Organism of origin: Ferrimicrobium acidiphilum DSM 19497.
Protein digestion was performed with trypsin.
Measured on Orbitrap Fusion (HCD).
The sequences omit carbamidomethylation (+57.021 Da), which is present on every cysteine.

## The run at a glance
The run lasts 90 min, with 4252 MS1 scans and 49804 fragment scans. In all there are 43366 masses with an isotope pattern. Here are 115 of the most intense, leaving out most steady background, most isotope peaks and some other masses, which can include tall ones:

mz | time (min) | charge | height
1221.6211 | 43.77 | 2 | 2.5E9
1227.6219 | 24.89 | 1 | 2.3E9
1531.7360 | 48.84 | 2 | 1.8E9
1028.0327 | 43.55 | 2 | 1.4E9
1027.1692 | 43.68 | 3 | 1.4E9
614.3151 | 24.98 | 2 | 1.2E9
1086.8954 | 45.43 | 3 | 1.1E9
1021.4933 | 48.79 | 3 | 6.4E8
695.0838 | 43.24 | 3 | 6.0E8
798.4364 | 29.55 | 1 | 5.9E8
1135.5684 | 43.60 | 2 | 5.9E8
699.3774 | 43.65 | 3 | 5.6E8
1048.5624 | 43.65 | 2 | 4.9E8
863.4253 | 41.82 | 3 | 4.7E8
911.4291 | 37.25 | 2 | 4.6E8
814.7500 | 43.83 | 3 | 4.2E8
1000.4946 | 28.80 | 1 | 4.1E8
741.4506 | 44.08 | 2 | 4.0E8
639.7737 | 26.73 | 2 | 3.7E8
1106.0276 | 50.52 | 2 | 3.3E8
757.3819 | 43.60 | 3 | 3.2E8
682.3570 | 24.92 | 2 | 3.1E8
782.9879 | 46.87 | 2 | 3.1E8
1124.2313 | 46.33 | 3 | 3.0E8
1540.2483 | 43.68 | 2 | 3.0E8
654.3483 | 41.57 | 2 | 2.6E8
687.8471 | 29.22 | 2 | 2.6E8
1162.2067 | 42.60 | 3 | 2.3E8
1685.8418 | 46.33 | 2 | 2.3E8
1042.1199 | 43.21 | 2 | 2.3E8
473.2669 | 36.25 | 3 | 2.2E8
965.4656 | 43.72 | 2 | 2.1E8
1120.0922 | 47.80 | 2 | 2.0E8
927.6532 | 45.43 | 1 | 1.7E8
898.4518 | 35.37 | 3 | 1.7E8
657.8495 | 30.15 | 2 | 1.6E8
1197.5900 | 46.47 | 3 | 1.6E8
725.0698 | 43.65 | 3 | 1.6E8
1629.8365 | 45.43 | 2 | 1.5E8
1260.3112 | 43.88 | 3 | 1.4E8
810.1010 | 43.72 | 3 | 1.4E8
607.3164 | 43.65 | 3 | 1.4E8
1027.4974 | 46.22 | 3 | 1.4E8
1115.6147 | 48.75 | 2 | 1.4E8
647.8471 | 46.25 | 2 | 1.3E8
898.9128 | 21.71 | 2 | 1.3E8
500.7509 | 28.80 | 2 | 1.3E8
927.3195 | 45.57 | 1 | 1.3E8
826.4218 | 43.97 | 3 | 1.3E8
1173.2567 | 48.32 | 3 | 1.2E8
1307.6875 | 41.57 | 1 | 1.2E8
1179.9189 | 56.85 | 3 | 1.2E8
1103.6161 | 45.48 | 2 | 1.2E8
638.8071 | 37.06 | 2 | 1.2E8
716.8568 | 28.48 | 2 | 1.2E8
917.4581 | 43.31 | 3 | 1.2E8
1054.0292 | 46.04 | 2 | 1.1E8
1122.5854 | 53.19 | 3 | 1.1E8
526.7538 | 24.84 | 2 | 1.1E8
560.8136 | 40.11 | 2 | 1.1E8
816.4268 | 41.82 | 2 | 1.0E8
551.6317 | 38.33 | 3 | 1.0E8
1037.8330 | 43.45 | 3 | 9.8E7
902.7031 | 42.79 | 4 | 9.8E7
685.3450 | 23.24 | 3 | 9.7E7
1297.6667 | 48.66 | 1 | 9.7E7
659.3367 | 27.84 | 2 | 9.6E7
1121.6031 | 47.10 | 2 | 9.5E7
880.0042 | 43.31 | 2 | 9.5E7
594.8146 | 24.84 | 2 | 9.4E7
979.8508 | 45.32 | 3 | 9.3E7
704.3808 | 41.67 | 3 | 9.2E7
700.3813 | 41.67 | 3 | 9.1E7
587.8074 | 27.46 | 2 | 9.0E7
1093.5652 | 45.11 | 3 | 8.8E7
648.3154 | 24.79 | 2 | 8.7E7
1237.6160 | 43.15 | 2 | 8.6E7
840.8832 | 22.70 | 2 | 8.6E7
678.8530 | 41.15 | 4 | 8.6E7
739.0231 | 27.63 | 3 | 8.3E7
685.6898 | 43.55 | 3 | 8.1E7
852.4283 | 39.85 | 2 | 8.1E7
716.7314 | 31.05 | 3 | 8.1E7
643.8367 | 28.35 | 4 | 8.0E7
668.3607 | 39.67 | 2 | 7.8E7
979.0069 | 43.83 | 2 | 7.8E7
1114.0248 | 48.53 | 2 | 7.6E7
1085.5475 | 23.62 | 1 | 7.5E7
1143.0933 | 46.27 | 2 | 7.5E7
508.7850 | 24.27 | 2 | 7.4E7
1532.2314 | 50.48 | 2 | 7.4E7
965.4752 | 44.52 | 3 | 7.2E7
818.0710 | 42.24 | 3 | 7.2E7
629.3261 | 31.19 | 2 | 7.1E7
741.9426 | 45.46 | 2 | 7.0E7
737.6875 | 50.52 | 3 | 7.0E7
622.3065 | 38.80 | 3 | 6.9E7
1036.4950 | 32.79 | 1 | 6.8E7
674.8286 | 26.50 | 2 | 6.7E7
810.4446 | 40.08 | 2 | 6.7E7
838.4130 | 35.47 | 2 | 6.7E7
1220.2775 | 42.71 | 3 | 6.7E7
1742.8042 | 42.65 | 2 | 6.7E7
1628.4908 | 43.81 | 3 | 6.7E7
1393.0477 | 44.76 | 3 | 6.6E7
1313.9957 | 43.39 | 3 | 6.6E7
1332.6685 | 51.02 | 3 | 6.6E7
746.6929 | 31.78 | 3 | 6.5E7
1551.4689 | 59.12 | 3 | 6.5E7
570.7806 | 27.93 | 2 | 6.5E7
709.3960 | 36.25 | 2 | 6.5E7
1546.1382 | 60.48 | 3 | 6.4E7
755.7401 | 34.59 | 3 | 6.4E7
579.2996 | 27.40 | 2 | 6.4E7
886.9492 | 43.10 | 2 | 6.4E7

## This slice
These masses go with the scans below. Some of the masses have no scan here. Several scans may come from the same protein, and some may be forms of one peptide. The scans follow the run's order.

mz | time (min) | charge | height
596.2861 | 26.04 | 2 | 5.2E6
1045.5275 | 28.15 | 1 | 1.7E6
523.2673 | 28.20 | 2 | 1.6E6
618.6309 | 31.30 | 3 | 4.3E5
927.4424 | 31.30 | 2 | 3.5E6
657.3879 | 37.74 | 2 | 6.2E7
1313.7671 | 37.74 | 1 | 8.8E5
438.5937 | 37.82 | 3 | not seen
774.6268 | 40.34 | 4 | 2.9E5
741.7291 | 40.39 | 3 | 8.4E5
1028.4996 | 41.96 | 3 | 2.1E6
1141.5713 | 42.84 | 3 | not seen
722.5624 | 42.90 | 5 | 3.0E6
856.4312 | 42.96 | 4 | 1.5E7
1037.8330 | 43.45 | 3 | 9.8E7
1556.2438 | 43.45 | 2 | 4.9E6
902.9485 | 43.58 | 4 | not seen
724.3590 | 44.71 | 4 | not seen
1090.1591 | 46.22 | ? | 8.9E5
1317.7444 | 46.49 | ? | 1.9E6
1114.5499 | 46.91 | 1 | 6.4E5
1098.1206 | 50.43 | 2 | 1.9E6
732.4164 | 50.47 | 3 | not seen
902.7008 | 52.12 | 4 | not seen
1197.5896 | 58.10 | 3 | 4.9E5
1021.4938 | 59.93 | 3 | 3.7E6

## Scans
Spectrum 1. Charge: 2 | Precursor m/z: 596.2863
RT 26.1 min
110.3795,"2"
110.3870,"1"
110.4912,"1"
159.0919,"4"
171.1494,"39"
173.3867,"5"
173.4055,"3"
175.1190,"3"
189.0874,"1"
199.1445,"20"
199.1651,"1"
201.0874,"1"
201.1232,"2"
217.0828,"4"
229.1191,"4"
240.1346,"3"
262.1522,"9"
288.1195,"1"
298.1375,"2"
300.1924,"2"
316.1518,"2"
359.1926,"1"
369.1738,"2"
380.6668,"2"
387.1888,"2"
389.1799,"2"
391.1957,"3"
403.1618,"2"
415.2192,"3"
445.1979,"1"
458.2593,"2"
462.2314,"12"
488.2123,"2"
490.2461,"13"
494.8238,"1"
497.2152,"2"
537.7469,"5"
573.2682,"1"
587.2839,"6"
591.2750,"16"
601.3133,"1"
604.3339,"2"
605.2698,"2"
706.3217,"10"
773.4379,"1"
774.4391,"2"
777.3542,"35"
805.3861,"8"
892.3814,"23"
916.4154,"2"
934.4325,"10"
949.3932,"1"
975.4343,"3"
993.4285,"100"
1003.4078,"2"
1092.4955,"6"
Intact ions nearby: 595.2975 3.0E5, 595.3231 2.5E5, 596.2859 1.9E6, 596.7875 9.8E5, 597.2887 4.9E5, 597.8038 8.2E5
Fragment annotation: Imm-W 159.0919; a(2) 171.1494; y(1) 175.1190; internal TD-28 189.0874; b(2) 199.1445; internal EA 201.0874; internal VT 201.1232; internal TD 217.0828; y(2) 262.1522; internal AES 288.1195; internal VTD-18 298.1375; b(3) 300.1924; internal VTD 316.1518; y(6)-17(2+) 380.6668; y(6)(2+) 389.1799; y(3) 391.1957; internal TDW 403.1618; b(4) 415.2192; y(4) 462.2314; y(8)-18(2+) 488.2123; y(8)(2+) 497.2152; y(9)-18(2+) 537.7469; y(5)-18 573.2682; prec-18(2+) 587.2839; y(5) 591.2750; y(6) 777.3542; y(7) 892.3814; y(8) 993.4285; y(9) 1092.4955
Peptide: VVTDWEAESR
ID confidence: 99%
From: Epimerase family protein (FEAC_27370, A0A0D8FQI9)

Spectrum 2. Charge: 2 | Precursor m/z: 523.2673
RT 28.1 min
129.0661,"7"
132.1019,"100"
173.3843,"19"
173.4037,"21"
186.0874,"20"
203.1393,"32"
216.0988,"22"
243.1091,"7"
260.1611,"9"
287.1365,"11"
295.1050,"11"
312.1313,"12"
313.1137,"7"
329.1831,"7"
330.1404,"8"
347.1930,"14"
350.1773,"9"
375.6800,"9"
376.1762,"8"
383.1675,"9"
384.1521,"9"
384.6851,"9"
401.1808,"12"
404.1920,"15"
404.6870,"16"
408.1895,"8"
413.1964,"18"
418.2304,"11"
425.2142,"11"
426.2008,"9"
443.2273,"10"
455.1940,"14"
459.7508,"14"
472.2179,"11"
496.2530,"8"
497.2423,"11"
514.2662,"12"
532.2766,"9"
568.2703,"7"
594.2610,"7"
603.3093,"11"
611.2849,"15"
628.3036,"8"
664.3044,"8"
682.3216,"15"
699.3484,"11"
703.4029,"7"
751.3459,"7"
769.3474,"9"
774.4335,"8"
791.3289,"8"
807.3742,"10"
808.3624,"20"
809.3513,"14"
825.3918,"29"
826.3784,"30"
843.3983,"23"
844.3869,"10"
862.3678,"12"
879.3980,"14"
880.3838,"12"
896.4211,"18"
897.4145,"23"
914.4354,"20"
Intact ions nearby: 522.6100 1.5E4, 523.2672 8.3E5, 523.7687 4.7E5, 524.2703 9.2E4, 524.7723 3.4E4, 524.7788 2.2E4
Fragment annotation: internal GA 129.0661; y(1) 132.1019; b(2) 186.0874; y(2) 203.1393; internal ASG 216.0988; b(3) 243.1091; y(3) 260.1611; internal ASGA 287.1365; b(4)-18 312.1313; b(4)-17 313.1137; y(4)-18 329.1831; b(4) 330.1404; y(4) 347.1930; y(5) 418.2304; b(5)-18 425.2142; b(5)-17 426.2008; b(5) 443.2273; b(6)-18 496.2530; b(6)-17 497.2423; b(6) 514.2662; y(6) 532.2766; y(7) 603.3093; b(7)-17 611.2849; b(7) 628.3036; b(8)-17 682.3216; b(8) 699.3484; b(9)-17 769.3474; b(10)-18 825.3918; b(10)-17 826.3784; b(10) 843.3983; b(11)-18 896.4211; b(11)-17 897.4145; b(11) 914.4354
Peptide: ANGSIANASGAL
ID confidence: 99%
From: Uncharacterized protein (FEAC_09450, A0A0D8FVC6)

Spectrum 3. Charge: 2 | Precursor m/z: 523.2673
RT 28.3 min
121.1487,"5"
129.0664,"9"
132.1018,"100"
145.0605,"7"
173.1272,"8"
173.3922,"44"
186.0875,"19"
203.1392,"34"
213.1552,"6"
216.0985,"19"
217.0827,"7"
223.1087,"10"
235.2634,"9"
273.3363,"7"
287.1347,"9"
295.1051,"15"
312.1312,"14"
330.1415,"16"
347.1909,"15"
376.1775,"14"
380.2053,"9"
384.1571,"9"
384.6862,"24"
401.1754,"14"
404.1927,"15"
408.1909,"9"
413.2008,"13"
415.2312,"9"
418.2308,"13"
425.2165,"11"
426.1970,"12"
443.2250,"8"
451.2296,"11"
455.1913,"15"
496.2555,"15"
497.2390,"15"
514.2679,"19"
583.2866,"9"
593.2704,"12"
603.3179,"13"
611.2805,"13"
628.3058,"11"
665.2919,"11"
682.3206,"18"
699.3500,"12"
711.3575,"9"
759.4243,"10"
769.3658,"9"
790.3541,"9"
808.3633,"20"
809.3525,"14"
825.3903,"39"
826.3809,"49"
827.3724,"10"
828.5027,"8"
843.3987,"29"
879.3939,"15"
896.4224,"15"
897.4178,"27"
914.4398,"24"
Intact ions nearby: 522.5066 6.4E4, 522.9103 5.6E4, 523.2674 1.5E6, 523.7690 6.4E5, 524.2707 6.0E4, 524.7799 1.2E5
The same precursor as scan 2 and at about the same time. Recurring here: that scan's b(8), b(10), b(11), y(1), y(2), y(4), y(5) and y(7).
Fragment annotation: internal GA 129.0664; y(1) 132.1018; internal GS 145.0605; b(2) 186.0875; y(2) 203.1392; internal ASG 216.0985; internal ASGA 287.1347; b(4)-18 312.1312; b(4) 330.1415; y(4) 347.1909; a(5) 415.2312; y(5) 418.2308; b(5)-18 425.2165; b(5)-17 426.1970; b(5) 443.2250; b(6)-18 496.2555; b(6)-17 497.2390; b(6) 514.2679; y(7) 603.3179; b(7)-17 611.2805; b(7) 628.3058; b(8)-17 682.3206; b(8) 699.3500; b(10)-18 825.3903; b(10)-17 826.3809; b(10) 843.3987; b(11)-18 896.4224; b(11)-17 897.4178; b(11) 914.4398
Peptide: ANGSIANASGAL
ID confidence: 99%
From: Uncharacterized protein (FEAC_09450, A0A0D8FVC6)

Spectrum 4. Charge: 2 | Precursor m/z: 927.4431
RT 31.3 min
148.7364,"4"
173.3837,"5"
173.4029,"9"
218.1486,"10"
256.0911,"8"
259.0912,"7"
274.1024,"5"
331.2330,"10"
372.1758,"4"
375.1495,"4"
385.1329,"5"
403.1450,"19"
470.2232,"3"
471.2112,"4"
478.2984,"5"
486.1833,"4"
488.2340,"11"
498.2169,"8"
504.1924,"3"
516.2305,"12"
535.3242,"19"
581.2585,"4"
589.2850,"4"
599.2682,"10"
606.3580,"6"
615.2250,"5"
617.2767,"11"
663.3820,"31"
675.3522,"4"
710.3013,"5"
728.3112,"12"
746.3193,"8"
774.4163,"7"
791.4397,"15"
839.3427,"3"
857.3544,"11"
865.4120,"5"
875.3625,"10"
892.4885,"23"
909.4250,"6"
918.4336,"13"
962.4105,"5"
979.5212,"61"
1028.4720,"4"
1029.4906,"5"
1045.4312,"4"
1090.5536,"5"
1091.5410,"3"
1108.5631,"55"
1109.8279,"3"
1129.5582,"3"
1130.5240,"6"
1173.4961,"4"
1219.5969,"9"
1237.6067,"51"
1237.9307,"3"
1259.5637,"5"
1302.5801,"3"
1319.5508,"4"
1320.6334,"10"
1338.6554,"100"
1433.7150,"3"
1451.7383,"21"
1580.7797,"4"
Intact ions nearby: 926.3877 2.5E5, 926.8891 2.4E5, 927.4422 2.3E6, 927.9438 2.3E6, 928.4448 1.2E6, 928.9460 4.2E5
Fragment annotation: y(2) 218.1486; b(3)-18 256.0911; internal EE 259.0912; b(3) 274.1024; y(3) 331.2330; internal EEL 372.1758; a(4) 375.1495; b(4)-18 385.1329; b(4) 403.1450; y(4) 478.2984; a(5) 488.2340; b(5)-18 498.2169; b(5) 516.2305; y(5) 535.3242; a(6) 589.2850; b(6)-18 599.2682; y(6) 606.3580; b(6) 617.2767; y(7) 663.3820; b(7)-18 728.3112; b(7) 746.3193; y(8)-17 774.4163; y(8) 791.4397; b(8)-18 857.3544; b(8) 875.3625; y(9) 892.4885; prec-18(2+) 918.4336; y(10) 979.5212; b(10)-18 1045.4312; y(11)-18 1090.5536; y(11)-17 1091.5410; y(11) 1108.5631; b(11)-18 1173.4961; y(12)-18 1219.5969; y(12) 1237.6067; b(13) 1319.5508; y(13)-18 1320.6334; y(13) 1338.6554; y(14)-18 1433.7150; y(14) 1451.7383; y(15) 1580.7797
Peptide: GSEELTEESTQGAGFLAK
ID confidence: 99%
From: Epimerase family protein (FEAC_27370, A0A0D8FQI9)

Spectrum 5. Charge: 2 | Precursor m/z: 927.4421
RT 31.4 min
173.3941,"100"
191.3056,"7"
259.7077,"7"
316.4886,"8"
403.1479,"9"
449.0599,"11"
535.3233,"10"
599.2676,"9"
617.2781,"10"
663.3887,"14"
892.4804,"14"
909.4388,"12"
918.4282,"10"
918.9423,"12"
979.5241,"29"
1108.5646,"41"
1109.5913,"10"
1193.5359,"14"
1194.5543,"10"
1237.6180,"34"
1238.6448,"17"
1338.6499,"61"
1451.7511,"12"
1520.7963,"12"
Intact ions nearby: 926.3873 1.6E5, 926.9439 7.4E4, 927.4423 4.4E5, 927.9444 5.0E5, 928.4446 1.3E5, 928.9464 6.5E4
The same precursor as scan 4 and at about the same time. Shared peaks include scan 4's y(5), y(7), y(9), y(10), y(11), y(12), y(13) and y(14).
Fragment annotation: b(4) 403.1479; y(5) 535.3233; b(6)-18 599.2676; b(6) 617.2781; y(7) 663.3887; y(9) 892.4804; prec-18(2+) 918.4282; prec-17(2+) 918.9423; y(10) 979.5241; y(11) 1108.5646; y(12) 1237.6180; y(13) 1338.6499; y(14) 1451.7511
Peptide: GSEELTEESTQGAGFLAK
ID confidence: 90%
From: Epimerase family protein (FEAC_27370, A0A0D8FQI9)

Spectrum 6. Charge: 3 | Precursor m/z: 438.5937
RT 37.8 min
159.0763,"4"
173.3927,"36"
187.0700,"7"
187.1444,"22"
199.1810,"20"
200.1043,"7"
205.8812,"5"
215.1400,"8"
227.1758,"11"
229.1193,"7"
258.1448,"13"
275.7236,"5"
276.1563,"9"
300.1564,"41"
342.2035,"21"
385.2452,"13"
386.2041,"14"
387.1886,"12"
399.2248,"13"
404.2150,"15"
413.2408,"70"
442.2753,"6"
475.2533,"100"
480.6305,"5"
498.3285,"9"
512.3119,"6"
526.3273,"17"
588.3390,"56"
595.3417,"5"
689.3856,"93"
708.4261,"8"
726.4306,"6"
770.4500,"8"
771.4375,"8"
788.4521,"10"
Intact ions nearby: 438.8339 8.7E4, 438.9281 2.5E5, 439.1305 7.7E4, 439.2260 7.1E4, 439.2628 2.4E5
Fragment annotation: internal DA-28 159.0763; internal DA 187.0700; internal TL-28 187.1444; a(2) 199.1810; internal AQ 200.1043; internal TL 215.1400; b(2) 227.1758; internal ID 229.1193; y(2)-18 258.1448; y(2) 276.1563; internal IDA 300.1564; b(3) 342.2035; a(4) 385.2452; y(3)-18 386.2041; y(3)-17 387.1886; internal DALV 399.2248; y(3) 404.2150; b(4) 413.2408; y(4) 475.2533; a(5) 498.3285; b(5) 526.3273; y(5) 588.3390; y(6) 689.3856; b(7)-18 708.4261; y(7)-18 770.4500; y(7) 788.4521
Peptide: IIDALVTLAQEK
ID confidence: 99%
From: Thiol:disulfide interchange protein CycY (cycY, A0A0D8FTV3)

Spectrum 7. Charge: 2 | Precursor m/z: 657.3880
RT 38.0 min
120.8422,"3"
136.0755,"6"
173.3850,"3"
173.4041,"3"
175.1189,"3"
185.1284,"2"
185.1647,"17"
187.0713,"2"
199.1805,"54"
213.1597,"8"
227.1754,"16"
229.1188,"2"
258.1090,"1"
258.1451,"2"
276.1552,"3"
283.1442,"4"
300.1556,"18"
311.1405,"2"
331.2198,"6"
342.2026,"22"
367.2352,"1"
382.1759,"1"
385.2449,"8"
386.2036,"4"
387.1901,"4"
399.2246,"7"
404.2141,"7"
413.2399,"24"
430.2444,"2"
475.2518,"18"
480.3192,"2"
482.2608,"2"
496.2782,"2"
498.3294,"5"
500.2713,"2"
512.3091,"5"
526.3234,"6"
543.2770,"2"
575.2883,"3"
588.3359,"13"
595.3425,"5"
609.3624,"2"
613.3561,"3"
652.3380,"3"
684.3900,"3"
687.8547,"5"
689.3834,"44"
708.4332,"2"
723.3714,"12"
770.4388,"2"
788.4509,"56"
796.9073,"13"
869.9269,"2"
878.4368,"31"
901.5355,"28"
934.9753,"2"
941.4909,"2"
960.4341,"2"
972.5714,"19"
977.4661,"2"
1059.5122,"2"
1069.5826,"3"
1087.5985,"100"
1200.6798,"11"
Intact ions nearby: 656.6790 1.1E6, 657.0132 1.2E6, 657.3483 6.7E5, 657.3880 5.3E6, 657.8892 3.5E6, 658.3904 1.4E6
The same neutral mass as scan 6, in a different charge state and at about the same time. Shared peaks include that scan's b(4), b(5), y(2), y(3), y(4), y(5), y(6) and y(7).
Fragment annotation: internal AL 185.1284; internal LV-28 185.1647; internal DA 187.0713; a(2) 199.1805; internal LV 213.1597; b(2) 227.1754; internal ID 229.1188; internal QE 258.1090; y(2)-18 258.1451; y(2) 276.1552; internal IDA 300.1556; b(3) 342.2026; a(4) 385.2449; y(3)-18 386.2036; y(3)-17 387.1901; internal DALV 399.2246; y(3) 404.2141; b(4) 413.2399; y(4) 475.2518; a(5) 498.3294; b(5) 526.3234; y(5) 588.3359; y(6) 689.3834; b(7)-18 708.4332; y(7)-18 770.4388; y(7) 788.4509; y(8) 901.5355; y(9) 972.5714; y(10)-18 1069.5826; y(10) 1087.5985; y(11) 1200.6798
Peptide: IIDALVTLAQEK
ID confidence: 99%
From: Thiol:disulfide interchange protein CycY (cycY, A0A0D8FTV3)

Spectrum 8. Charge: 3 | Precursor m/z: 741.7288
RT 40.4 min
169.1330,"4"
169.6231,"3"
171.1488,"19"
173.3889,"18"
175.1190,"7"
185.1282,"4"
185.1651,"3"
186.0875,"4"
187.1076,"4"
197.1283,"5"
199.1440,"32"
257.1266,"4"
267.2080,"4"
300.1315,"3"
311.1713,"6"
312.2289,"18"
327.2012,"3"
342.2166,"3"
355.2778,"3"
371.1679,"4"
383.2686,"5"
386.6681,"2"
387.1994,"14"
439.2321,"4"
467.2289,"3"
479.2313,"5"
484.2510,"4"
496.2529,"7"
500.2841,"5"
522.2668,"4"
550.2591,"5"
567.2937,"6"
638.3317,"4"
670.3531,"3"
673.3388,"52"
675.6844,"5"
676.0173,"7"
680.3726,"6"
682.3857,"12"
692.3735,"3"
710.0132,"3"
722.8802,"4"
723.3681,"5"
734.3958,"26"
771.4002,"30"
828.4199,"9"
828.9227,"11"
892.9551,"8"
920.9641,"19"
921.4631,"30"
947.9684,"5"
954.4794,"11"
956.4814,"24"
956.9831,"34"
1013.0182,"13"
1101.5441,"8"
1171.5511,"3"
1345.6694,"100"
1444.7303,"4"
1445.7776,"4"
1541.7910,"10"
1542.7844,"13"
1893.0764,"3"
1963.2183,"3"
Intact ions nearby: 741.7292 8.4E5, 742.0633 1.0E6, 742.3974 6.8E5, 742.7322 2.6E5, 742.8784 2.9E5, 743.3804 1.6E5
Fragment annotation: internal PV-28 169.1330; a(2) 171.1488; y(1) 175.1190; internal IA 185.1282; internal AN 186.0875; internal PV 197.1283; b(2) 199.1440; internal AGGA 257.1266; internal GGAN 300.1315; internal NPV 311.1713; b(3) 312.2289; b(4) 383.2686; y(3) 387.1994; y(4) 500.2841; y(11)(2+) 673.3388; y(19)(3+) 675.6844; y(19)(3+) M+1 676.0173; b(8) 682.3857; y(12)(2+) 722.8802; y(6) 734.3958; y(13)(2+) 771.4002; y(14)(2+) 828.4199; y(14)(2+) M+1 828.9227; y(17)(2+) 920.9641; y(17)(2+) M+1 921.4631; y(18)-17(2+) 947.9684; y(8) 954.4794; y(18)(2+) 956.4814; y(18)(2+) M+1 956.9831; y(19)(2+) 1013.0182; y(9) 1101.5441; y(11) 1345.6694; y(12) 1444.7303; y(13) 1541.7910; y(13) M+1 1542.7844
Peptide: VVIAGGANPVPFFGYPHLPDR
ID confidence: 99%
From: Putative acetolactate synthase large subunit IlvX (ilvX1, A0A0D8FU94)

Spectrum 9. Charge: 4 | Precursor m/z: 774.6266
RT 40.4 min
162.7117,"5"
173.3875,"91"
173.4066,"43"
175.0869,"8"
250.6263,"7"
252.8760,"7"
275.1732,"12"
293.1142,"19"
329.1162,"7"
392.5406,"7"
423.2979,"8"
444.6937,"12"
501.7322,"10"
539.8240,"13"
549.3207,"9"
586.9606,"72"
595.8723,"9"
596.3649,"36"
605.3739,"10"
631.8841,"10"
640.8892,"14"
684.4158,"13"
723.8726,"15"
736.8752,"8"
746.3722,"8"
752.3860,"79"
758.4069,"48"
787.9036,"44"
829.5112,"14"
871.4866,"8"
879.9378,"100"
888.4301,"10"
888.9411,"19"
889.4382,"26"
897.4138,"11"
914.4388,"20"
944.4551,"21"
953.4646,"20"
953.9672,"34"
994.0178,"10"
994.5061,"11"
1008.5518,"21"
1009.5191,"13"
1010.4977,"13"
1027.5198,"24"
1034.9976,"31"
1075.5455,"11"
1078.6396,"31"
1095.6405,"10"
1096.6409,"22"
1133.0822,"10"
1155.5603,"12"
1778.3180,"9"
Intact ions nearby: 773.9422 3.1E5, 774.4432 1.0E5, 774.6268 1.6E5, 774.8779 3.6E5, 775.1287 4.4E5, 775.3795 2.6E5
Fragment annotation: y(3) 275.1732; internal YE 293.1142; y(14)(2+) 723.8726; y(15)(2+) 752.3860; y(8) 758.4069; y(16)(2+) 787.9036; y(9) 871.4866; y(17)-18(2+) 879.9378; y(17)(2+) 888.9411; y(17)(2+) M+1 889.4382; b(11)-17 897.4138; b(11) 914.4388; y(18)-18(2+) 944.4551; y(18)(2+) 953.4646; y(18)(2+) M+1 953.9672; y(10) 1008.5518; b(12)-18 1009.5191; b(12)-17 1010.4977; b(12) 1027.5198; y(19)(2+) 1034.9976; y(22)(2+) 1155.5603
Peptide: ANGSIANASGALYEW(+15.99)AGGYAFHLPTVADAGK
ID confidence: 40%
Could also be: something unlisted - 60%
From: Uncharacterized protein (FEAC_09450, A0A0D8FVC6), if the peptide is right

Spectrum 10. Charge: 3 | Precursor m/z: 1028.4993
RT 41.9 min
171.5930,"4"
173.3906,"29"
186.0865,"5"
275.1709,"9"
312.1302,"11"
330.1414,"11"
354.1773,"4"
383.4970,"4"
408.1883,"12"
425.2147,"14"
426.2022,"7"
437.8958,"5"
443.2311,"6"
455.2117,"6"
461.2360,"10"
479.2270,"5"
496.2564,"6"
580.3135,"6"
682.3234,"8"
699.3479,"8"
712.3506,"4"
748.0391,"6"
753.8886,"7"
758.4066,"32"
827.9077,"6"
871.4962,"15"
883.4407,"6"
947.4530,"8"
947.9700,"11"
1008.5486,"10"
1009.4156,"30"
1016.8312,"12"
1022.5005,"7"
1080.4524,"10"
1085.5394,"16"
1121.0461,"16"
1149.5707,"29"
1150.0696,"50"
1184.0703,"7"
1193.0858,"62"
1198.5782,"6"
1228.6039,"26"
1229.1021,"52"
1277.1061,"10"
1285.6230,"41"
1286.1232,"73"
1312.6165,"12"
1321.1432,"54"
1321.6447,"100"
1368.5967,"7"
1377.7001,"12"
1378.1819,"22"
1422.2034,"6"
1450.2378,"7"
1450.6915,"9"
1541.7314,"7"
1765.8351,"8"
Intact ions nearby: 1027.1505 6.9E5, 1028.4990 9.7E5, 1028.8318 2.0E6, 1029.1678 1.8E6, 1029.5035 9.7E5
Compared with scan 2, the neutral mass is about 2037.96 Da heavier. Recurring here: scan 2's b(2), b(4), b(5) and b(8).
Fragment annotation: b(2) 186.0865; y(3) 275.1709; b(4)-18 312.1302; b(4) 330.1414; b(5)-18 425.2147; b(5)-17 426.2022; b(5) 443.2311; y(5) 461.2360; b(6)-18 496.2564; b(8)-17 682.3234; b(8) 699.3479; y(8) 758.4066; y(9) 871.4962; y(18)(2+) 947.4530; y(10) 1008.5486; prec-18(3+) 1022.5005; y(20)(2+) 1085.5394; y(21)(2+) 1121.0461; y(22)(2+) 1149.5707; y(22)(2+) M+1 1150.0696; y(23)-18(2+) 1184.0703; y(23)(2+) 1193.0858; y(24)(2+) 1228.6039; y(24)(2+) M+1 1229.1021; y(25)-17(2+) 1277.1061; y(25)(2+) 1285.6230; y(25)(2+) M+1 1286.1232; y(26)-17(2+) 1312.6165; y(26)(2+) 1321.1432; y(26)(2+) M+1 1321.6447; y(27)(2+) 1377.7001
Peptide: ANGSIANASGALYEW(+3.99)AGGYAFHLPTVADAGK
ID confidence: 75%
Could also be: something unlisted - 25%
From: Uncharacterized protein (FEAC_09450, A0A0D8FVC6), if the peptide is right

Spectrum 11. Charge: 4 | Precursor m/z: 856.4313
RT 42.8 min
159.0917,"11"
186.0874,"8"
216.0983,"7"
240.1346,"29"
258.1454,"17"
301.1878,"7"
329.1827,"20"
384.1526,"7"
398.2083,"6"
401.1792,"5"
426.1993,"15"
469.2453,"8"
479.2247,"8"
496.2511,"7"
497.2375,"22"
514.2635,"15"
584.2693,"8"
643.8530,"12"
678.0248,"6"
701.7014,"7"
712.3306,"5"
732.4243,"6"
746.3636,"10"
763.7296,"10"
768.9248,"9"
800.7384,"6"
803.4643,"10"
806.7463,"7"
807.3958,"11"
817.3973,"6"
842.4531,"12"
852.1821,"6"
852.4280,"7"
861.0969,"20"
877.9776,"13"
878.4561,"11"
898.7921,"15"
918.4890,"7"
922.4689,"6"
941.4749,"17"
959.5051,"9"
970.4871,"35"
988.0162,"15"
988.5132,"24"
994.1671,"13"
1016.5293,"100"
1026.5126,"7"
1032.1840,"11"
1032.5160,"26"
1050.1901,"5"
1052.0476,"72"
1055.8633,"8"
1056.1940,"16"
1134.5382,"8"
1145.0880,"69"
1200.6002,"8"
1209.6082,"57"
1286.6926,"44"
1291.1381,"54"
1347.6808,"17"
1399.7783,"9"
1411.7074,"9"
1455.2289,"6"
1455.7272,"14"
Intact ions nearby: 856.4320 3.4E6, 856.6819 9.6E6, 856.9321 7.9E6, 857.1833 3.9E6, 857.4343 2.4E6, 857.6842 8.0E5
Fragment annotation: Imm-W 159.0917; internal AN 186.0874; internal ASG 216.0983; b(3)-18 240.1346; b(3) 258.1454; a(4) 301.1878; b(4) 329.1827; b(5)-17 426.1993; b(6)-18 496.2511; b(6)-17 497.2375; b(6) 514.2635; b(7)-17 584.2693; y(13)(2+) 643.8530; y(20)(3+) 678.0248; y(21)(3+) 701.7014; b(9)-17 712.3306; y(7) 732.4243; y(22)(3+) 763.7296; y(15)(2+) 768.9248; y(8) 803.4643; y(23)(3+) 806.7463; prec-17(4+) 852.1821; prec-17(4+) M+1 852.4280; y(24)(3+) 861.0969; y(17)(2+) 877.9776; y(25)(3+) 898.7921; y(9) 918.4890; y(26)(3+) 922.4689; y(27)(3+) 941.4749; y(18)(2+) 959.5051; y(28)(3+) 970.4871; y(19)(2+) 988.0162; y(19)(2+) M+1 988.5132; y(29)(3+) 994.1671; y(20)(2+) 1016.5293; y(30)(3+) 1032.1840; y(30)(3+) M+1 1032.5160; y(21)(2+) 1052.0476; y(31)(3+) 1055.8633; y(31)(3+) M+1 1056.1940; b(12) 1134.5382; y(22)(2+) 1145.0880; y(23)-18(2+) 1200.6002; y(23)(2+) 1209.6082; y(13) 1286.6926; y(24)(2+) 1291.1381; y(25)(2+) 1347.6808; y(14) 1399.7783; y(27)(2+) 1411.7074; y(28)(2+) 1455.2289; y(28)(2+) M+1 1455.7272
Peptide: GSIANASGALYEWAGGYAFHLPTVADAGKIEASK
ID confidence: 99%
From: Uncharacterized protein (FEAC_09450, A0A0D8FVC6)

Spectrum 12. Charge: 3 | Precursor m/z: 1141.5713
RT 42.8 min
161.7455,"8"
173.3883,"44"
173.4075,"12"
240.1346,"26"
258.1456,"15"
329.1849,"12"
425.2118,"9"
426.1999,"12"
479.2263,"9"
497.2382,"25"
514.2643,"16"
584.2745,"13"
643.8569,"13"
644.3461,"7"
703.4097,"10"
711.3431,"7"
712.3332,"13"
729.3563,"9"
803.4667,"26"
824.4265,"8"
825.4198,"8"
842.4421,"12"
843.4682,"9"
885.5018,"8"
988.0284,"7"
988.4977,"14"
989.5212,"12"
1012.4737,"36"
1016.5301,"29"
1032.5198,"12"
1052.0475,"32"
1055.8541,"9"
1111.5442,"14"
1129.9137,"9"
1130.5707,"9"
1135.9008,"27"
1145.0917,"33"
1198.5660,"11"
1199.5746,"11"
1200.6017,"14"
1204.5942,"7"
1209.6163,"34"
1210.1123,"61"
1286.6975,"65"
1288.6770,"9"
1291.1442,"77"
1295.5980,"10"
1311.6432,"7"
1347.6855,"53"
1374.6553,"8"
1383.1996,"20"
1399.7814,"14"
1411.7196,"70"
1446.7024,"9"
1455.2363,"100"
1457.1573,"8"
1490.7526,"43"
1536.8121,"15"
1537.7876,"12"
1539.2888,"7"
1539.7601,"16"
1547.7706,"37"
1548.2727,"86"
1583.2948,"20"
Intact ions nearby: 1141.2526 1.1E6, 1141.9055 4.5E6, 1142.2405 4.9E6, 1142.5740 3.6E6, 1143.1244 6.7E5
The same neutral mass as scan 11, in a different charge state and at about the same time. The peaks in common include scan 11's y(20)(2+), y(21)(2+), y(22)(2+), y(23)(2+), y(24)(2+), y(25)(2+), y(27)(2+) and y(28)(2+).
Fragment annotation: b(3)-18 240.1346; b(3) 258.1456; b(4) 329.1849; b(5)-18 425.2118; b(5)-17 426.1999; b(6)-17 497.2382; b(6) 514.2643; b(7)-17 584.2745; y(13)(2+) 643.8569; b(9)-18 711.3431; b(9)-17 712.3332; b(9) 729.3563; y(8) 803.4667; b(10)-18 824.4265; b(10)-17 825.4198; b(10) 842.4421; y(19)(2+) 988.0284; y(10) 989.5212; b(20)(2+) 1012.4737; y(20)(2+) 1016.5301; y(21)(2+) 1052.0475; prec-17(3+) 1135.9008; y(22)(2+) 1145.0917; y(23)-18(2+) 1200.6017; y(23)(2+) 1209.6163; y(23)(2+) M+1 1210.1123; y(13) 1286.6975; y(24)(2+) 1291.1442; y(25)(2+) 1347.6855; b(28)(2+) 1374.6553; y(26)(2+) 1383.1996; y(14) 1399.7814; y(27)(2+) 1411.7196; y(28)-17(2+) 1446.7024; y(28)(2+) 1455.2363; y(29)(2+) 1490.7526; y(30)(2+) 1547.7706; y(30)(2+) M+1 1548.2727; y(31)(2+) 1583.2948
Peptide: GSIANASGALYEWAGGYAFHLPTVADAGKIEASK
ID confidence: 99%
From: Uncharacterized protein (FEAC_09450, A0A0D8FVC6)

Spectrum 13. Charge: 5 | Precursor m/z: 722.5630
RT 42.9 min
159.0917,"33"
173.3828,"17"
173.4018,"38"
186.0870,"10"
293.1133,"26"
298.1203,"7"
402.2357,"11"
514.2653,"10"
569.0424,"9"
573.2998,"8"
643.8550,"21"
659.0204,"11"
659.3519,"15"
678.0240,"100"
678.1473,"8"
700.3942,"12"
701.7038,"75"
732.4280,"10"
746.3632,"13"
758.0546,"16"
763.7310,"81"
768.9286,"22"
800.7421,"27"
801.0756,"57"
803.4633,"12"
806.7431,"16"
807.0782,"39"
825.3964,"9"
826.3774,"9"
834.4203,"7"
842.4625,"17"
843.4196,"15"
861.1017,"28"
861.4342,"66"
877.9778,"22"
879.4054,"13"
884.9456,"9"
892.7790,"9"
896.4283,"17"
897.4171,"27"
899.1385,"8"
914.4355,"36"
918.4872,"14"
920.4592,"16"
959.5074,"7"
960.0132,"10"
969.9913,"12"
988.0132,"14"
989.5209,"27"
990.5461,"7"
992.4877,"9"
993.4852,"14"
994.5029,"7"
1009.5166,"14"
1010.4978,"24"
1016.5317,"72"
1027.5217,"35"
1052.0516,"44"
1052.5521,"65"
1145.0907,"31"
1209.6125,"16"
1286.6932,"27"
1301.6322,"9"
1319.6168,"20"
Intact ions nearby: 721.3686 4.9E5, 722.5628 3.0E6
Fragment annotation: Imm-W 159.0917; b(2) 186.0870; internal YE 293.1133; y(8)(2+) 402.2357; b(6) 514.2653; y(13)(2+) 643.8550; y(19)(3+) 659.0204; y(19)(3+) M+1 659.3519; y(20)(3+) 678.0240; y(14)(2+) 700.3942; y(21)(3+) 701.7038; y(7) 732.4280; y(22)(3+) 763.7310; y(15)(2+) 768.9286; y(8) 803.4633; y(23)(3+) 806.7431; y(23)(3+) M+1 807.0782; b(10)-18 825.3964; b(10)-17 826.3774; y(16)(2+) 842.4625; y(24)(3+) 861.1017; y(24)(3+) M+1 861.4342; y(17)(2+) 877.9778; b(11)-18 896.4283; b(11)-17 897.4171; b(11) 914.4355; y(9) 918.4872; y(18)(2+) 959.5074; y(18)(2+) M+1 960.0132; y(19)(2+) 988.0132; y(10) 989.5209; b(12)-18 1009.5166; b(12)-17 1010.4978; y(20)(2+) 1016.5317; b(12) 1027.5217; y(21)(2+) 1052.0516; y(21)(2+) M+1 1052.5521; y(22)(2+) 1145.0907; y(23)(2+) 1209.6125; y(13) 1286.6932; b(14)-18 1301.6322; b(14) 1319.6168
Peptide: ANGSIANASGALYEWAGGYAFHLPTVADAGKIEASK at M+1
ID confidence: 99%
From: Uncharacterized protein (FEAC_09450, A0A0D8FVC6)

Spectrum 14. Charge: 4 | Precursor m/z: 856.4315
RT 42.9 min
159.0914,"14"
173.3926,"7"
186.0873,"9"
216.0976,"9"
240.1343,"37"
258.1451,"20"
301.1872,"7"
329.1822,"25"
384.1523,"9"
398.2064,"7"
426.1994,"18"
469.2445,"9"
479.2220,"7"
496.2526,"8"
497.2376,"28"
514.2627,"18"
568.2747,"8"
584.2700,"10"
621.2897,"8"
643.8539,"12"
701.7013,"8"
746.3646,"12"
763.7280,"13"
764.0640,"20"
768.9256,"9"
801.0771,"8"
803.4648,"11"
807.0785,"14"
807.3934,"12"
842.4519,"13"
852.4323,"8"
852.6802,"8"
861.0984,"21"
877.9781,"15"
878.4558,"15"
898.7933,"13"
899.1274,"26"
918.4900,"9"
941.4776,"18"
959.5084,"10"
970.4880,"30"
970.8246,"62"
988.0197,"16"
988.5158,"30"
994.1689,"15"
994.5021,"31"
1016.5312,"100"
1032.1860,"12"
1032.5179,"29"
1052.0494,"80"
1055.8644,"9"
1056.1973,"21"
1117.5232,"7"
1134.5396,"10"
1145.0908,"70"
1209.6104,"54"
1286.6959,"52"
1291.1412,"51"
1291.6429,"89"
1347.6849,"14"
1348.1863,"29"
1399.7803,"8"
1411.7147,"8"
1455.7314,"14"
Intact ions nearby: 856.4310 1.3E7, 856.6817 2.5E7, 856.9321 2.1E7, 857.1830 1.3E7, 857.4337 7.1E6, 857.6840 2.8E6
The same precursor as scan 11 and at about the same time. Recurring here: that scan's y(25)(2+), y(25)(3+), y(27)(2+), y(27)(3+), y(28)(3+), y(29)(3+), y(30)(3+) and y(31)(3+).
Fragment annotation: Imm-W 159.0914; internal AN 186.0873; internal ASG 216.0976; b(3)-18 240.1343; b(3) 258.1451; a(4) 301.1872; b(4) 329.1822; b(5)-17 426.1994; b(6)-18 496.2526; b(6)-17 497.2376; b(6) 514.2627; b(7)-17 584.2700; y(13)(2+) 643.8539; y(21)(3+) 701.7013; y(22)(3+) 763.7280; y(22)(3+) M+1 764.0640; y(15)(2+) 768.9256; y(8) 803.4648; y(24)(3+) 861.0984; y(17)(2+) 877.9781; y(25)(3+) 898.7933; y(25)(3+) M+1 899.1274; y(9) 918.4900; y(27)(3+) 941.4776; y(18)(2+) 959.5084; y(28)(3+) 970.4880; y(28)(3+) M+1 970.8246; y(19)(2+) 988.0197; y(19)(2+) M+1 988.5158; y(29)(3+) 994.1689; y(29)(3+) M+1 994.5021; y(20)(2+) 1016.5312; y(30)(3+) 1032.1860; y(30)(3+) M+1 1032.5179; y(21)(2+) 1052.0494; y(31)(3+) 1055.8644; y(31)(3+) M+1 1056.1973; b(12) 1134.5396; y(22)(2+) 1145.0908; y(23)(2+) 1209.6104; y(13) 1286.6959; y(24)(2+) 1291.1412; y(24)(2+) M+1 1291.6429; y(25)(2+) 1347.6849; y(25)(2+) M+1 1348.1863; y(14) 1399.7803; y(27)(2+) 1411.7147
Peptide: GSIANASGALYEWAGGYAFHLPTVADAGKIEASK
ID confidence: 99%
From: Uncharacterized protein (FEAC_09450, A0A0D8FVC6)

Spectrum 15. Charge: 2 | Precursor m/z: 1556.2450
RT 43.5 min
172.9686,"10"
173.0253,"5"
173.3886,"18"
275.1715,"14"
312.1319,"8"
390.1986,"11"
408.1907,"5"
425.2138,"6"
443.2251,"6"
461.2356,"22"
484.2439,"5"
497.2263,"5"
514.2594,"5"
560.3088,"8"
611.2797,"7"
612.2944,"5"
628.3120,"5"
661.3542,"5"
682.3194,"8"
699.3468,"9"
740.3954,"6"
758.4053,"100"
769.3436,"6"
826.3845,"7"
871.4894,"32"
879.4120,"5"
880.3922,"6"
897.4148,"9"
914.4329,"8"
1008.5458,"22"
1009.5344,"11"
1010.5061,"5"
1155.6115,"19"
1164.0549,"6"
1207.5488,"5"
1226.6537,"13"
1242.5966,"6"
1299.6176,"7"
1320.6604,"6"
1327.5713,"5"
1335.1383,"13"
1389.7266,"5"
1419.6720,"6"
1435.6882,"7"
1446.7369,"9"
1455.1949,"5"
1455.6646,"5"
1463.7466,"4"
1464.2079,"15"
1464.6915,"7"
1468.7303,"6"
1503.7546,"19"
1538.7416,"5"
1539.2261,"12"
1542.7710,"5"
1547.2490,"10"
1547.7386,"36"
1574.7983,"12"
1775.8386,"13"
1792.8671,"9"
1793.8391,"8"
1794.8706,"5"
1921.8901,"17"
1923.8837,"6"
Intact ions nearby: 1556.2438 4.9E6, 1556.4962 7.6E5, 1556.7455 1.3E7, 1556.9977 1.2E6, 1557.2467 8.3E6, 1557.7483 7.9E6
Compared with scan 2, this peptide measures about 2065.96 Da heavier. Recurring here: scan 2's b(5), b(6), b(8) and b(11).
Fragment annotation: y(3) 275.1715; b(4)-18 312.1319; y(4) 390.1986; b(5)-18 425.2138; b(5) 443.2251; y(5) 461.2356; internal PTVAD 484.2439; b(6) 514.2594; y(6) 560.3088; b(7)-17 611.2797; y(7) 661.3542; b(8)-17 682.3194; b(8) 699.3468; y(8)-18 740.3954; y(8) 758.4053; b(9)-17 769.3436; y(9) 871.4894; b(11)-17 897.4148; b(11) 914.4329; y(10) 1008.5458; y(11) 1155.6115; y(12) 1226.6537; y(24)(2+) 1242.5966; y(25)(2+) 1299.6176; y(26)(2+) 1335.1383; y(13) 1389.7266; y(14) 1446.7369; y(29)-17(2+) 1455.1949; y(15) 1503.7546; prec-18(2+) 1547.2490; prec-17(2+) 1547.7386; y(16) 1574.7983; y(17)-17 1775.8386; y(17) 1792.8671
Peptide: ANGSIANASGALYEW(+31.99)AGGYAFHLPTVADAGK
ID confidence: 90%
From: Uncharacterized protein (FEAC_09450, A0A0D8FVC6)

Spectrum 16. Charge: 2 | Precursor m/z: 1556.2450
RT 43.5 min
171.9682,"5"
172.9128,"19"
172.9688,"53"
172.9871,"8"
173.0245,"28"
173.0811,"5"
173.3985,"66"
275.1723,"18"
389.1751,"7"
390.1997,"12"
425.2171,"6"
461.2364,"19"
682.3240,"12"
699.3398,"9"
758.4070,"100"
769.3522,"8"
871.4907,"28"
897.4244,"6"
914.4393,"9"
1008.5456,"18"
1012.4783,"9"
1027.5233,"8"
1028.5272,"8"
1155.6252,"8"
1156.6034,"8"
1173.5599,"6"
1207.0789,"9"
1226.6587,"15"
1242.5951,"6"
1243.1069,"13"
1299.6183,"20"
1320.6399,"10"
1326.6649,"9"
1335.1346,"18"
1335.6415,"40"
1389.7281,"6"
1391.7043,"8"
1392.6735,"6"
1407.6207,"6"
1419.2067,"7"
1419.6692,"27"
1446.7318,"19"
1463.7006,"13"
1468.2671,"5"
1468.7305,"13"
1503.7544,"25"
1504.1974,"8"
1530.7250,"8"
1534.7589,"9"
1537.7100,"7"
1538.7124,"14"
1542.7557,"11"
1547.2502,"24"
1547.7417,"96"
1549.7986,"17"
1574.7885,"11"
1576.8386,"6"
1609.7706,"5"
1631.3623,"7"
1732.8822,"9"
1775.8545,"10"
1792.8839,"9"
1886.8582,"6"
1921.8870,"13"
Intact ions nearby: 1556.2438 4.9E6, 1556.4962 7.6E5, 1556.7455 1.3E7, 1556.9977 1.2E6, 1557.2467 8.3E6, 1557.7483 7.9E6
Same precursor as scan 15 and at about the same time. Shared peaks include that scan's y(13), y(14), y(15), y(16), y(17), y(24)(2+), y(25)(2+) and y(26)(2+).
Fragment annotation: y(3) 275.1723; y(4) 390.1997; b(5)-18 425.2171; y(5) 461.2364; b(8)-17 682.3240; b(8) 699.3398; y(8) 758.4070; b(9)-17 769.3522; y(9) 871.4907; b(11) 914.4393; y(10) 1008.5456; b(12) 1027.5233; b(12) M+1 1028.5272; y(11) 1155.6252; b(13)-17 1173.5599; y(23)(2+) 1207.0789; y(12) 1226.6587; y(24)(2+) 1242.5951; y(24)(2+) M+1 1243.1069; y(25)(2+) 1299.6183; y(26)(2+) 1335.1346; y(26)(2+) M+1 1335.6415; y(13) 1389.7281; y(27)(2+) 1391.7043; y(14) 1446.7318; y(29)(2+) 1463.7006; y(15) 1503.7544; b(15) 1537.7100; prec-18(2+) 1547.2502; prec-17(2+) 1547.7417; y(16) 1574.7885; y(17)-17 1775.8545; y(17) 1792.8839; y(18) 1921.8870
Peptide: ANGSIANASGALYEW(+31.99)AGGYAFHLPTVADAGK
ID confidence: 90%
From: Uncharacterized protein (FEAC_09450, A0A0D8FVC6)

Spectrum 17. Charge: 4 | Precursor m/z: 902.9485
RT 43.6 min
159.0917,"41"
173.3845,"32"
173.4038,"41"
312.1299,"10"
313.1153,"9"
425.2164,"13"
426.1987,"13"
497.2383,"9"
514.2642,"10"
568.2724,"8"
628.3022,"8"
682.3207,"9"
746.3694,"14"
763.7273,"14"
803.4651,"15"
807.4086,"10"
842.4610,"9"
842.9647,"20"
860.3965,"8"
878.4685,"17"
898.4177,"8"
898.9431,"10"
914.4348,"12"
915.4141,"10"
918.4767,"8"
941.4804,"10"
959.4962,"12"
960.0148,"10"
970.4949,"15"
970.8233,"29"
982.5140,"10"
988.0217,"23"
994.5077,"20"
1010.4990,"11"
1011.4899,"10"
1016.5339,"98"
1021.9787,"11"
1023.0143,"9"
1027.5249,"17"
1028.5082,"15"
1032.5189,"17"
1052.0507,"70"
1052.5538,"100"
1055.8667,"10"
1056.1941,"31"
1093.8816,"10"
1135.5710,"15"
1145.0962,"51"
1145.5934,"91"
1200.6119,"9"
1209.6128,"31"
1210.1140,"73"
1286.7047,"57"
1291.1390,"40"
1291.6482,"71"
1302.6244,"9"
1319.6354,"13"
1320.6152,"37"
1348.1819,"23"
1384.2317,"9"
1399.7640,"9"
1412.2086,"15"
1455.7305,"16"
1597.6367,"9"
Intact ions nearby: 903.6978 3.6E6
Fragment annotation: -
Peptide: unidentified

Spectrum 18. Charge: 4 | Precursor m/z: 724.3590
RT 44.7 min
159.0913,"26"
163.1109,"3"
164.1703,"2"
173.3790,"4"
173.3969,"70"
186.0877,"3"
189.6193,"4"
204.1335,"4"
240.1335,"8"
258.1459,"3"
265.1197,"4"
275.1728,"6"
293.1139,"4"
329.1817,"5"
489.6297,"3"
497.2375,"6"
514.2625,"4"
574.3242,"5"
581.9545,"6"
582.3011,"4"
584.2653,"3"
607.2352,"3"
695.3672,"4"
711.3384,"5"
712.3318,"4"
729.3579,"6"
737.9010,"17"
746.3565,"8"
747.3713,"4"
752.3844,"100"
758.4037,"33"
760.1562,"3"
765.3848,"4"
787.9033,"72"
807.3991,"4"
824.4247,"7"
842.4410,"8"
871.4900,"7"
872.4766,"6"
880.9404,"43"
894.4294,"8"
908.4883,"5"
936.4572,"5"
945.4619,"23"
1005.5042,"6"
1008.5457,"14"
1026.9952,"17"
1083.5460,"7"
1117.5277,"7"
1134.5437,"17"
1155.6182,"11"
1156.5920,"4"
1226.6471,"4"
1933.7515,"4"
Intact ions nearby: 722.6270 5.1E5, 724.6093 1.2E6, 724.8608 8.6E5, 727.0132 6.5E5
Compared with scan 12, this peptide measures about 528.29 Da lighter. The peaks in common include scan 12's b(3), b(4), b(6), b(9) and b(10). Moved by the same mass, divided by the ion's charge: scan 12's y(13) to 758.4037 (y(8) here), y(14) to 871.4900 (y(9) here), y(20)(2+) to 752.3844 (y(15)(2+) here), y(21)(2+) to 787.9033 (y(16)(2+) here), y(22)(2+) to 880.9404 (y(17)(2+) here).
Fragment annotation: Imm-W 159.0913; internal AN 186.0877; y(2) 204.1335; b(3)-18 240.1335; b(3) 258.1459; internal YE-28 265.1197; y(3) 275.1728; internal YE 293.1139; b(4) 329.1817; b(6)-17 497.2375; b(6) 514.2625; b(7)-17 584.2653; y(13)(2+) 695.3672; b(9)-18 711.3384; b(9)-17 712.3318; b(9) 729.3579; y(15)(2+) 752.3844; y(8) 758.4037; y(22)(3+) 765.3848; y(16)(2+) 787.9033; b(10)-18 824.4247; b(10) 842.4410; y(9) 871.4900; y(17)(2+) 880.9404; y(18)-18(2+) 936.4572; y(18)(2+) 945.4619; b(11) 1005.5042; y(10) 1008.5457; y(19)(2+) 1026.9952; y(20)(2+) 1083.5460; b(22)(2+) 1117.5277; b(12) 1134.5437; y(11) 1155.6182; y(12) 1226.6471
Peptide: GSIANASGALYEWAGGYAFHLPTVADAGK
ID confidence: 99%
From: Uncharacterized protein (FEAC_09450, A0A0D8FVC6)

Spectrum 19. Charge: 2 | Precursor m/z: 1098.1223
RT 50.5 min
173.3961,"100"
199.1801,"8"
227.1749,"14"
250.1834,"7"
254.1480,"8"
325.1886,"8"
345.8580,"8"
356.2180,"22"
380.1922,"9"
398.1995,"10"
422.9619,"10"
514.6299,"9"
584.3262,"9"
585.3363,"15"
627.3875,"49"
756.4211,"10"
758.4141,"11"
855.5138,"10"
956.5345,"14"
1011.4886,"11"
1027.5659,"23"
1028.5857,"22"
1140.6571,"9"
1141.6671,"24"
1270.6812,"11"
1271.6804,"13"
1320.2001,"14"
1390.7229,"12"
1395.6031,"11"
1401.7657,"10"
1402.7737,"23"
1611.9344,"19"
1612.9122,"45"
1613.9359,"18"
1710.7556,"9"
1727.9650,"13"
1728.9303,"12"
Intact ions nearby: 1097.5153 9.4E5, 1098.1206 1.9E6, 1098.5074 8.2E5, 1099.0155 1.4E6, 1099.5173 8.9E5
Fragment annotation: a(2) 199.1801; b(2) 227.1749; internal PGV 254.1480; b(3) 356.2180; b(5) 584.3262; internal PINFI 585.3363; y(6) 627.3875; y(7) 756.4211; y(9) 956.5345; y(10) 1027.5659; y(11) 1140.6571; y(12)-17 1270.6812; y(12)-17 M+1 1271.6804; y(13) 1401.7657
Peptide: ILEIDPINFIATVEPGVINK
ID confidence: 90%
From: Putative FAD-linked oxidoreductase (FEAC_02110, A0A0D8FY07)

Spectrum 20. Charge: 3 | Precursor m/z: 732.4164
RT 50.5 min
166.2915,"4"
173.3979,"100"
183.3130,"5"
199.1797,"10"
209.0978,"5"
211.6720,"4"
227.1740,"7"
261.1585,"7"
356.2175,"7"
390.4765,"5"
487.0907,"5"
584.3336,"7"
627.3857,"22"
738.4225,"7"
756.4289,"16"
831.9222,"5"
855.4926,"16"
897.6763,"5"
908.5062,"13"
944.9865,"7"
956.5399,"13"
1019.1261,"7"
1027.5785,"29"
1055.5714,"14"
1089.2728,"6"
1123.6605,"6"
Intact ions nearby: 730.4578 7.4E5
The same neutral mass as scan 19, at another charge and at about the same time. Shared peaks include scan 19's b(2), b(3), b(5), y(6), y(7), y(9) and y(10).
Fragment annotation: a(2) 199.1797; b(2) 227.1740; y(2) 261.1585; b(3) 356.2175; b(5) 584.3336; y(6) 627.3857; y(7)-18 738.4225; y(7) 756.4289; y(8) 855.4926; b(8) 908.5062; y(9) 956.5399; y(10) 1027.5785; b(9) 1055.5714
Peptide: ILEIDPINFIATVEPGVINK
ID confidence: 99%
From: Putative FAD-linked oxidoreductase (FEAC_02110, A0A0D8FY07)

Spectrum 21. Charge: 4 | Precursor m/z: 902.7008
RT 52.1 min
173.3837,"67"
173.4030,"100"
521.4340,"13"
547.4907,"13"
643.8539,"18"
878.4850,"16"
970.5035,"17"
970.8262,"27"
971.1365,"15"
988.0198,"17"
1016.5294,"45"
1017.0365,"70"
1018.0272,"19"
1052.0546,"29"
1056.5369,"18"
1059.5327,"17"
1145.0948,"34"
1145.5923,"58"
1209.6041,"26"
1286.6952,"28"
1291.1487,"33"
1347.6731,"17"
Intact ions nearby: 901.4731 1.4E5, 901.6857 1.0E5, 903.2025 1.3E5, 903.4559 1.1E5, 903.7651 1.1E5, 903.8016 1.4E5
Compared with scan 14, the neutral mass is about 185.08 Da heavier. Shared peaks include that scan's y(19)(2+), y(20)(2+), y(21)(2+), y(22)(2+), y(23)(2+), y(24)(2+), y(25)(2+) and y(28)(3+).
Fragment annotation: y(13)(2+) 643.8539; y(28)(3+) 970.5035; y(19)(2+) 988.0198; y(20)(2+) 1016.5294; y(20)(2+) M+1 1017.0365; y(21)(2+) 1052.0546; y(22)(2+) 1145.0948; y(22)(2+) M+1 1145.5923; y(23)(2+) 1209.6041; y(13) 1286.6952; y(24)(2+) 1291.1487; y(25)(2+) 1347.6731
Peptide: ANGSIANASGALYEWAGGYAFHLPTVADAGKIEASK
ID confidence: 90%
From: Uncharacterized protein (FEAC_09450, A0A0D8FVC6)

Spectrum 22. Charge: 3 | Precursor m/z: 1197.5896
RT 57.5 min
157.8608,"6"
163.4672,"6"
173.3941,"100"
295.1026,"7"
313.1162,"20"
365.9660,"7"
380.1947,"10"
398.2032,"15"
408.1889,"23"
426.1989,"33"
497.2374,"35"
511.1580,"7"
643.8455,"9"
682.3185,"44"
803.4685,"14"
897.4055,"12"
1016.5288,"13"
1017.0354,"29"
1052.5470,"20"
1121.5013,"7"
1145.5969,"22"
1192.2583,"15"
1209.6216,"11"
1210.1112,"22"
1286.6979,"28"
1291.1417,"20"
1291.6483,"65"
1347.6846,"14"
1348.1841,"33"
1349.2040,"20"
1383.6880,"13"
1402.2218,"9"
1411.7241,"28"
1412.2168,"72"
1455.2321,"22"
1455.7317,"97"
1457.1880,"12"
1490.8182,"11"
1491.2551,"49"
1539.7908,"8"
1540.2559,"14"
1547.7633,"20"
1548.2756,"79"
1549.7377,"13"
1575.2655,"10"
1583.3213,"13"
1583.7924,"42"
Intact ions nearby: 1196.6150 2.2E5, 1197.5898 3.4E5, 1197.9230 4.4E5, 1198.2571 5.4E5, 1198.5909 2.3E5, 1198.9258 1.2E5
Fragment annotation: b(4)-18 295.1026; b(4) 313.1162; a(5) 398.2032; b(5)-18 408.1889; b(5) 426.1989; b(6) 497.2374; y(13)(2+) 643.8455; b(8) 682.3185; y(8) 803.4685; b(11) 897.4055; y(20)(2+) 1016.5288; y(20)(2+) M+1 1017.0354; y(23)(2+) 1209.6216; y(13) 1286.6979; y(24)(2+) 1291.1417; y(25)(2+) 1347.6846; y(25)(2+) M+1 1348.1841; y(27)(2+) 1411.7241; y(27)(2+) M+1 1412.2168; y(28)(2+) 1455.2321; y(30)(2+) 1547.7633
Peptide: AN(-17.03)GSIANASGALYEWAGGYAFHLPTVADAGKIEASK
ID confidence: 35%
Could also be: something unlisted - 65%
From: Uncharacterized protein (FEAC_09450, A0A0D8FVC6), if the peptide is right

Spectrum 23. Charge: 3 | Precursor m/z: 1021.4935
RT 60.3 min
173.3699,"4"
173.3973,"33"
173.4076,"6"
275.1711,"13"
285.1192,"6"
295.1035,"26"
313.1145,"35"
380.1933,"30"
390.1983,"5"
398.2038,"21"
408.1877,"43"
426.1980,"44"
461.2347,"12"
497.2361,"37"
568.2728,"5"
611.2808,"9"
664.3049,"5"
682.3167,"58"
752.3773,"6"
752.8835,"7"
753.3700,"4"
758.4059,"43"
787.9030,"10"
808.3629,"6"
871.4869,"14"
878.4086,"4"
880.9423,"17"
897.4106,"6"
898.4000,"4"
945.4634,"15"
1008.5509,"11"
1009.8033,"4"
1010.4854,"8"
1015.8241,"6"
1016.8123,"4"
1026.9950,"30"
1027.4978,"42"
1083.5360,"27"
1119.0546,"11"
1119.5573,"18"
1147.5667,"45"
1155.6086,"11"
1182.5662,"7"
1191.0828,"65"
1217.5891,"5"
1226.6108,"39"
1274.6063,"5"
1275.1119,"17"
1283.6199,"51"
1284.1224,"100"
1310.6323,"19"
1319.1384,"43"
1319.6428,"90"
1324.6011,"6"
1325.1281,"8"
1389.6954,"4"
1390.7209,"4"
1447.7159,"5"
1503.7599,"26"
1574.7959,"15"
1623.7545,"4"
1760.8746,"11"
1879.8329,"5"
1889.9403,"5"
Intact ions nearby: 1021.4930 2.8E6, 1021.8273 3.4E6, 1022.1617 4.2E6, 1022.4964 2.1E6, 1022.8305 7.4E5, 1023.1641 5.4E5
Relative to scan 15, the neutral mass is about 49.02 Da lighter. Shared peaks include that scan's y(4), y(5), y(8), y(9), y(10), y(11), y(15) and y(16).
Fragment annotation: y(3) 275.1711; a(4) 285.1192; b(4)-18 295.1035; b(4) 313.1145; y(4) 390.1983; a(5) 398.2038; b(5)-18 408.1877; b(5) 426.1980; y(5) 461.2347; b(6) 497.2361; b(7) 611.2808; b(8)-18 664.3049; b(8) 682.3167; y(15)(2+) 752.3773; y(15)(2+) M+1 752.8835; y(8) 758.4059; y(16)(2+) 787.9030; b(10)-18 808.3629; y(9) 871.4869; y(17)(2+) 880.9423; b(11) 897.4106; y(18)(2+) 945.4634; y(10) 1008.5509; b(12) 1010.4854; prec-17(3+) 1015.8241; y(19)(2+) 1026.9950; y(19)(2+) M+1 1027.4978; y(20)(2+) 1083.5360; y(21)(2+) 1119.0546; y(21)(2+) M+1 1119.5573; y(22)(2+) 1147.5667; y(11) 1155.6086; y(23)-17(2+) 1182.5662; y(23)(2+) 1191.0828; y(24)-18(2+) 1217.5891; y(24)(2+) 1226.6108; y(25)-18(2+) 1274.6063; y(25)-17(2+) 1275.1119; y(25)(2+) 1283.6199; y(25)(2+) M+1 1284.1224; y(26)-17(2+) 1310.6323; y(26)(2+) 1319.1384; y(26)(2+) M+1 1319.6428; y(29)(2+) 1447.7159; y(15) 1503.7599; y(16) 1574.7959; y(17) 1760.8746
Peptide: AN(-17.03)GSIANASGALYEWAGGYAFHLPTVADAGK
ID confidence: 70%
Could also be: something unlisted - 30%
From: Uncharacterized protein (FEAC_09450, A0A0D8FVC6), if the peptide is right

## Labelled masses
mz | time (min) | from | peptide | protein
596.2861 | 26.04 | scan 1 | VVTDWEAESR | Epimerase family protein (A0A0D8FQI9)
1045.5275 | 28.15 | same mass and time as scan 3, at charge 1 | ANGSIANASGAL | Uncharacterized protein (A0A0D8FVC6)
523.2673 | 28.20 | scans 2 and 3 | ANGSIANASGAL | Uncharacterized protein (A0A0D8FVC6)
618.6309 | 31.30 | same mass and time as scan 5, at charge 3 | GSEELTEESTQGAGFLAK | Epimerase family protein (A0A0D8FQI9)
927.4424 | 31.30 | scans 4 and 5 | GSEELTEESTQGAGFLAK | Epimerase family protein (A0A0D8FQI9)
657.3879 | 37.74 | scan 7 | IIDALVTLAQEK | cycY
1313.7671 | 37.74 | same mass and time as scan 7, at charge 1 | IIDALVTLAQEK | cycY
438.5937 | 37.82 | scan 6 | IIDALVTLAQEK | cycY
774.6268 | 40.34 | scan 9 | ANGSIANASGALYEW(+15.99)AGGYAFHLPTVADAGK (only a guess) | Uncharacterized protein (A0A0D8FVC6), if the peptide is right
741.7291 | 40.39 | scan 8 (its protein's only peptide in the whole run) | VVIAGGANPVPFFGYPHLPDR | ilvX1 (rests on one peptide)
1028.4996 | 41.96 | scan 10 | ANGSIANASGALYEW(+3.99)AGGYAFHLPTVADAGK (uncertain) | Uncharacterized protein (A0A0D8FVC6), if the peptide is right
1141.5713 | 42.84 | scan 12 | GSIANASGALYEWAGGYAFHLPTVADAGKIEASK | Uncharacterized protein (A0A0D8FVC6)
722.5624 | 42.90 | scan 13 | ANGSIANASGALYEWAGGYAFHLPTVADAGKIEASK at M+1 | Uncharacterized protein (A0A0D8FVC6)
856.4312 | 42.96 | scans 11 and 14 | GSIANASGALYEWAGGYAFHLPTVADAGKIEASK | Uncharacterized protein (A0A0D8FVC6)
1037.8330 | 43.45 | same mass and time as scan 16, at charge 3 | ANGSIANASGALYEW(+31.99)AGGYAFHLPTVADAGK | Uncharacterized protein (A0A0D8FVC6)
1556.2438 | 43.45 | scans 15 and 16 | ANGSIANASGALYEW(+31.99)AGGYAFHLPTVADAGK | Uncharacterized protein (A0A0D8FVC6)
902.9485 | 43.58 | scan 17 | unassigned | -
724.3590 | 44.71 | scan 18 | GSIANASGALYEWAGGYAFHLPTVADAGK | Uncharacterized protein (A0A0D8FVC6)
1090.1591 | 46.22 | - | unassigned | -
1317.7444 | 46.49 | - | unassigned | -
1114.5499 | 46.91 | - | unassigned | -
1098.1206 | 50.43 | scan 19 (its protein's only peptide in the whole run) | ILEIDPINFIATVEPGVINK | Putative FAD-linked oxidoreductase (A0A0D8FY07) (rests on one peptide)
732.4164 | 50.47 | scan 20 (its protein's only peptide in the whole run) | ILEIDPINFIATVEPGVINK | Putative FAD-linked oxidoreductase (A0A0D8FY07) (rests on one peptide)
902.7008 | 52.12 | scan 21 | ANGSIANASGALYEWAGGYAFHLPTVADAGKIEASK | Uncharacterized protein (A0A0D8FVC6)
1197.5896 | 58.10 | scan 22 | AN(-17.03)GSIANASGALYEWAGGYAFHLPTVADAGKIEASK (only a guess) | Uncharacterized protein (A0A0D8FVC6), if the peptide is right
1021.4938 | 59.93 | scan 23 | AN(-17.03)GSIANASGALYEWAGGYAFHLPTVADAGK (uncertain) | Uncharacterized protein (A0A0D8FVC6), if the peptide is right

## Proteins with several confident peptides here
- Scans 1, 4 and 5: 2 peptides of Epimerase family protein (FEAC_27370, A0A0D8FQI9). These scans cover residues 161-188 of its 343 residues.
- Scans 2, 3, 11, 12, 13, 14, 15, 16, 18 and 21: 5 peptides of Uncharacterized protein (FEAC_09450, A0A0D8FVC6). These scans cover residues 639-674 of its 888 residues. Scans 9, 10, 22 and 23 may belong here too.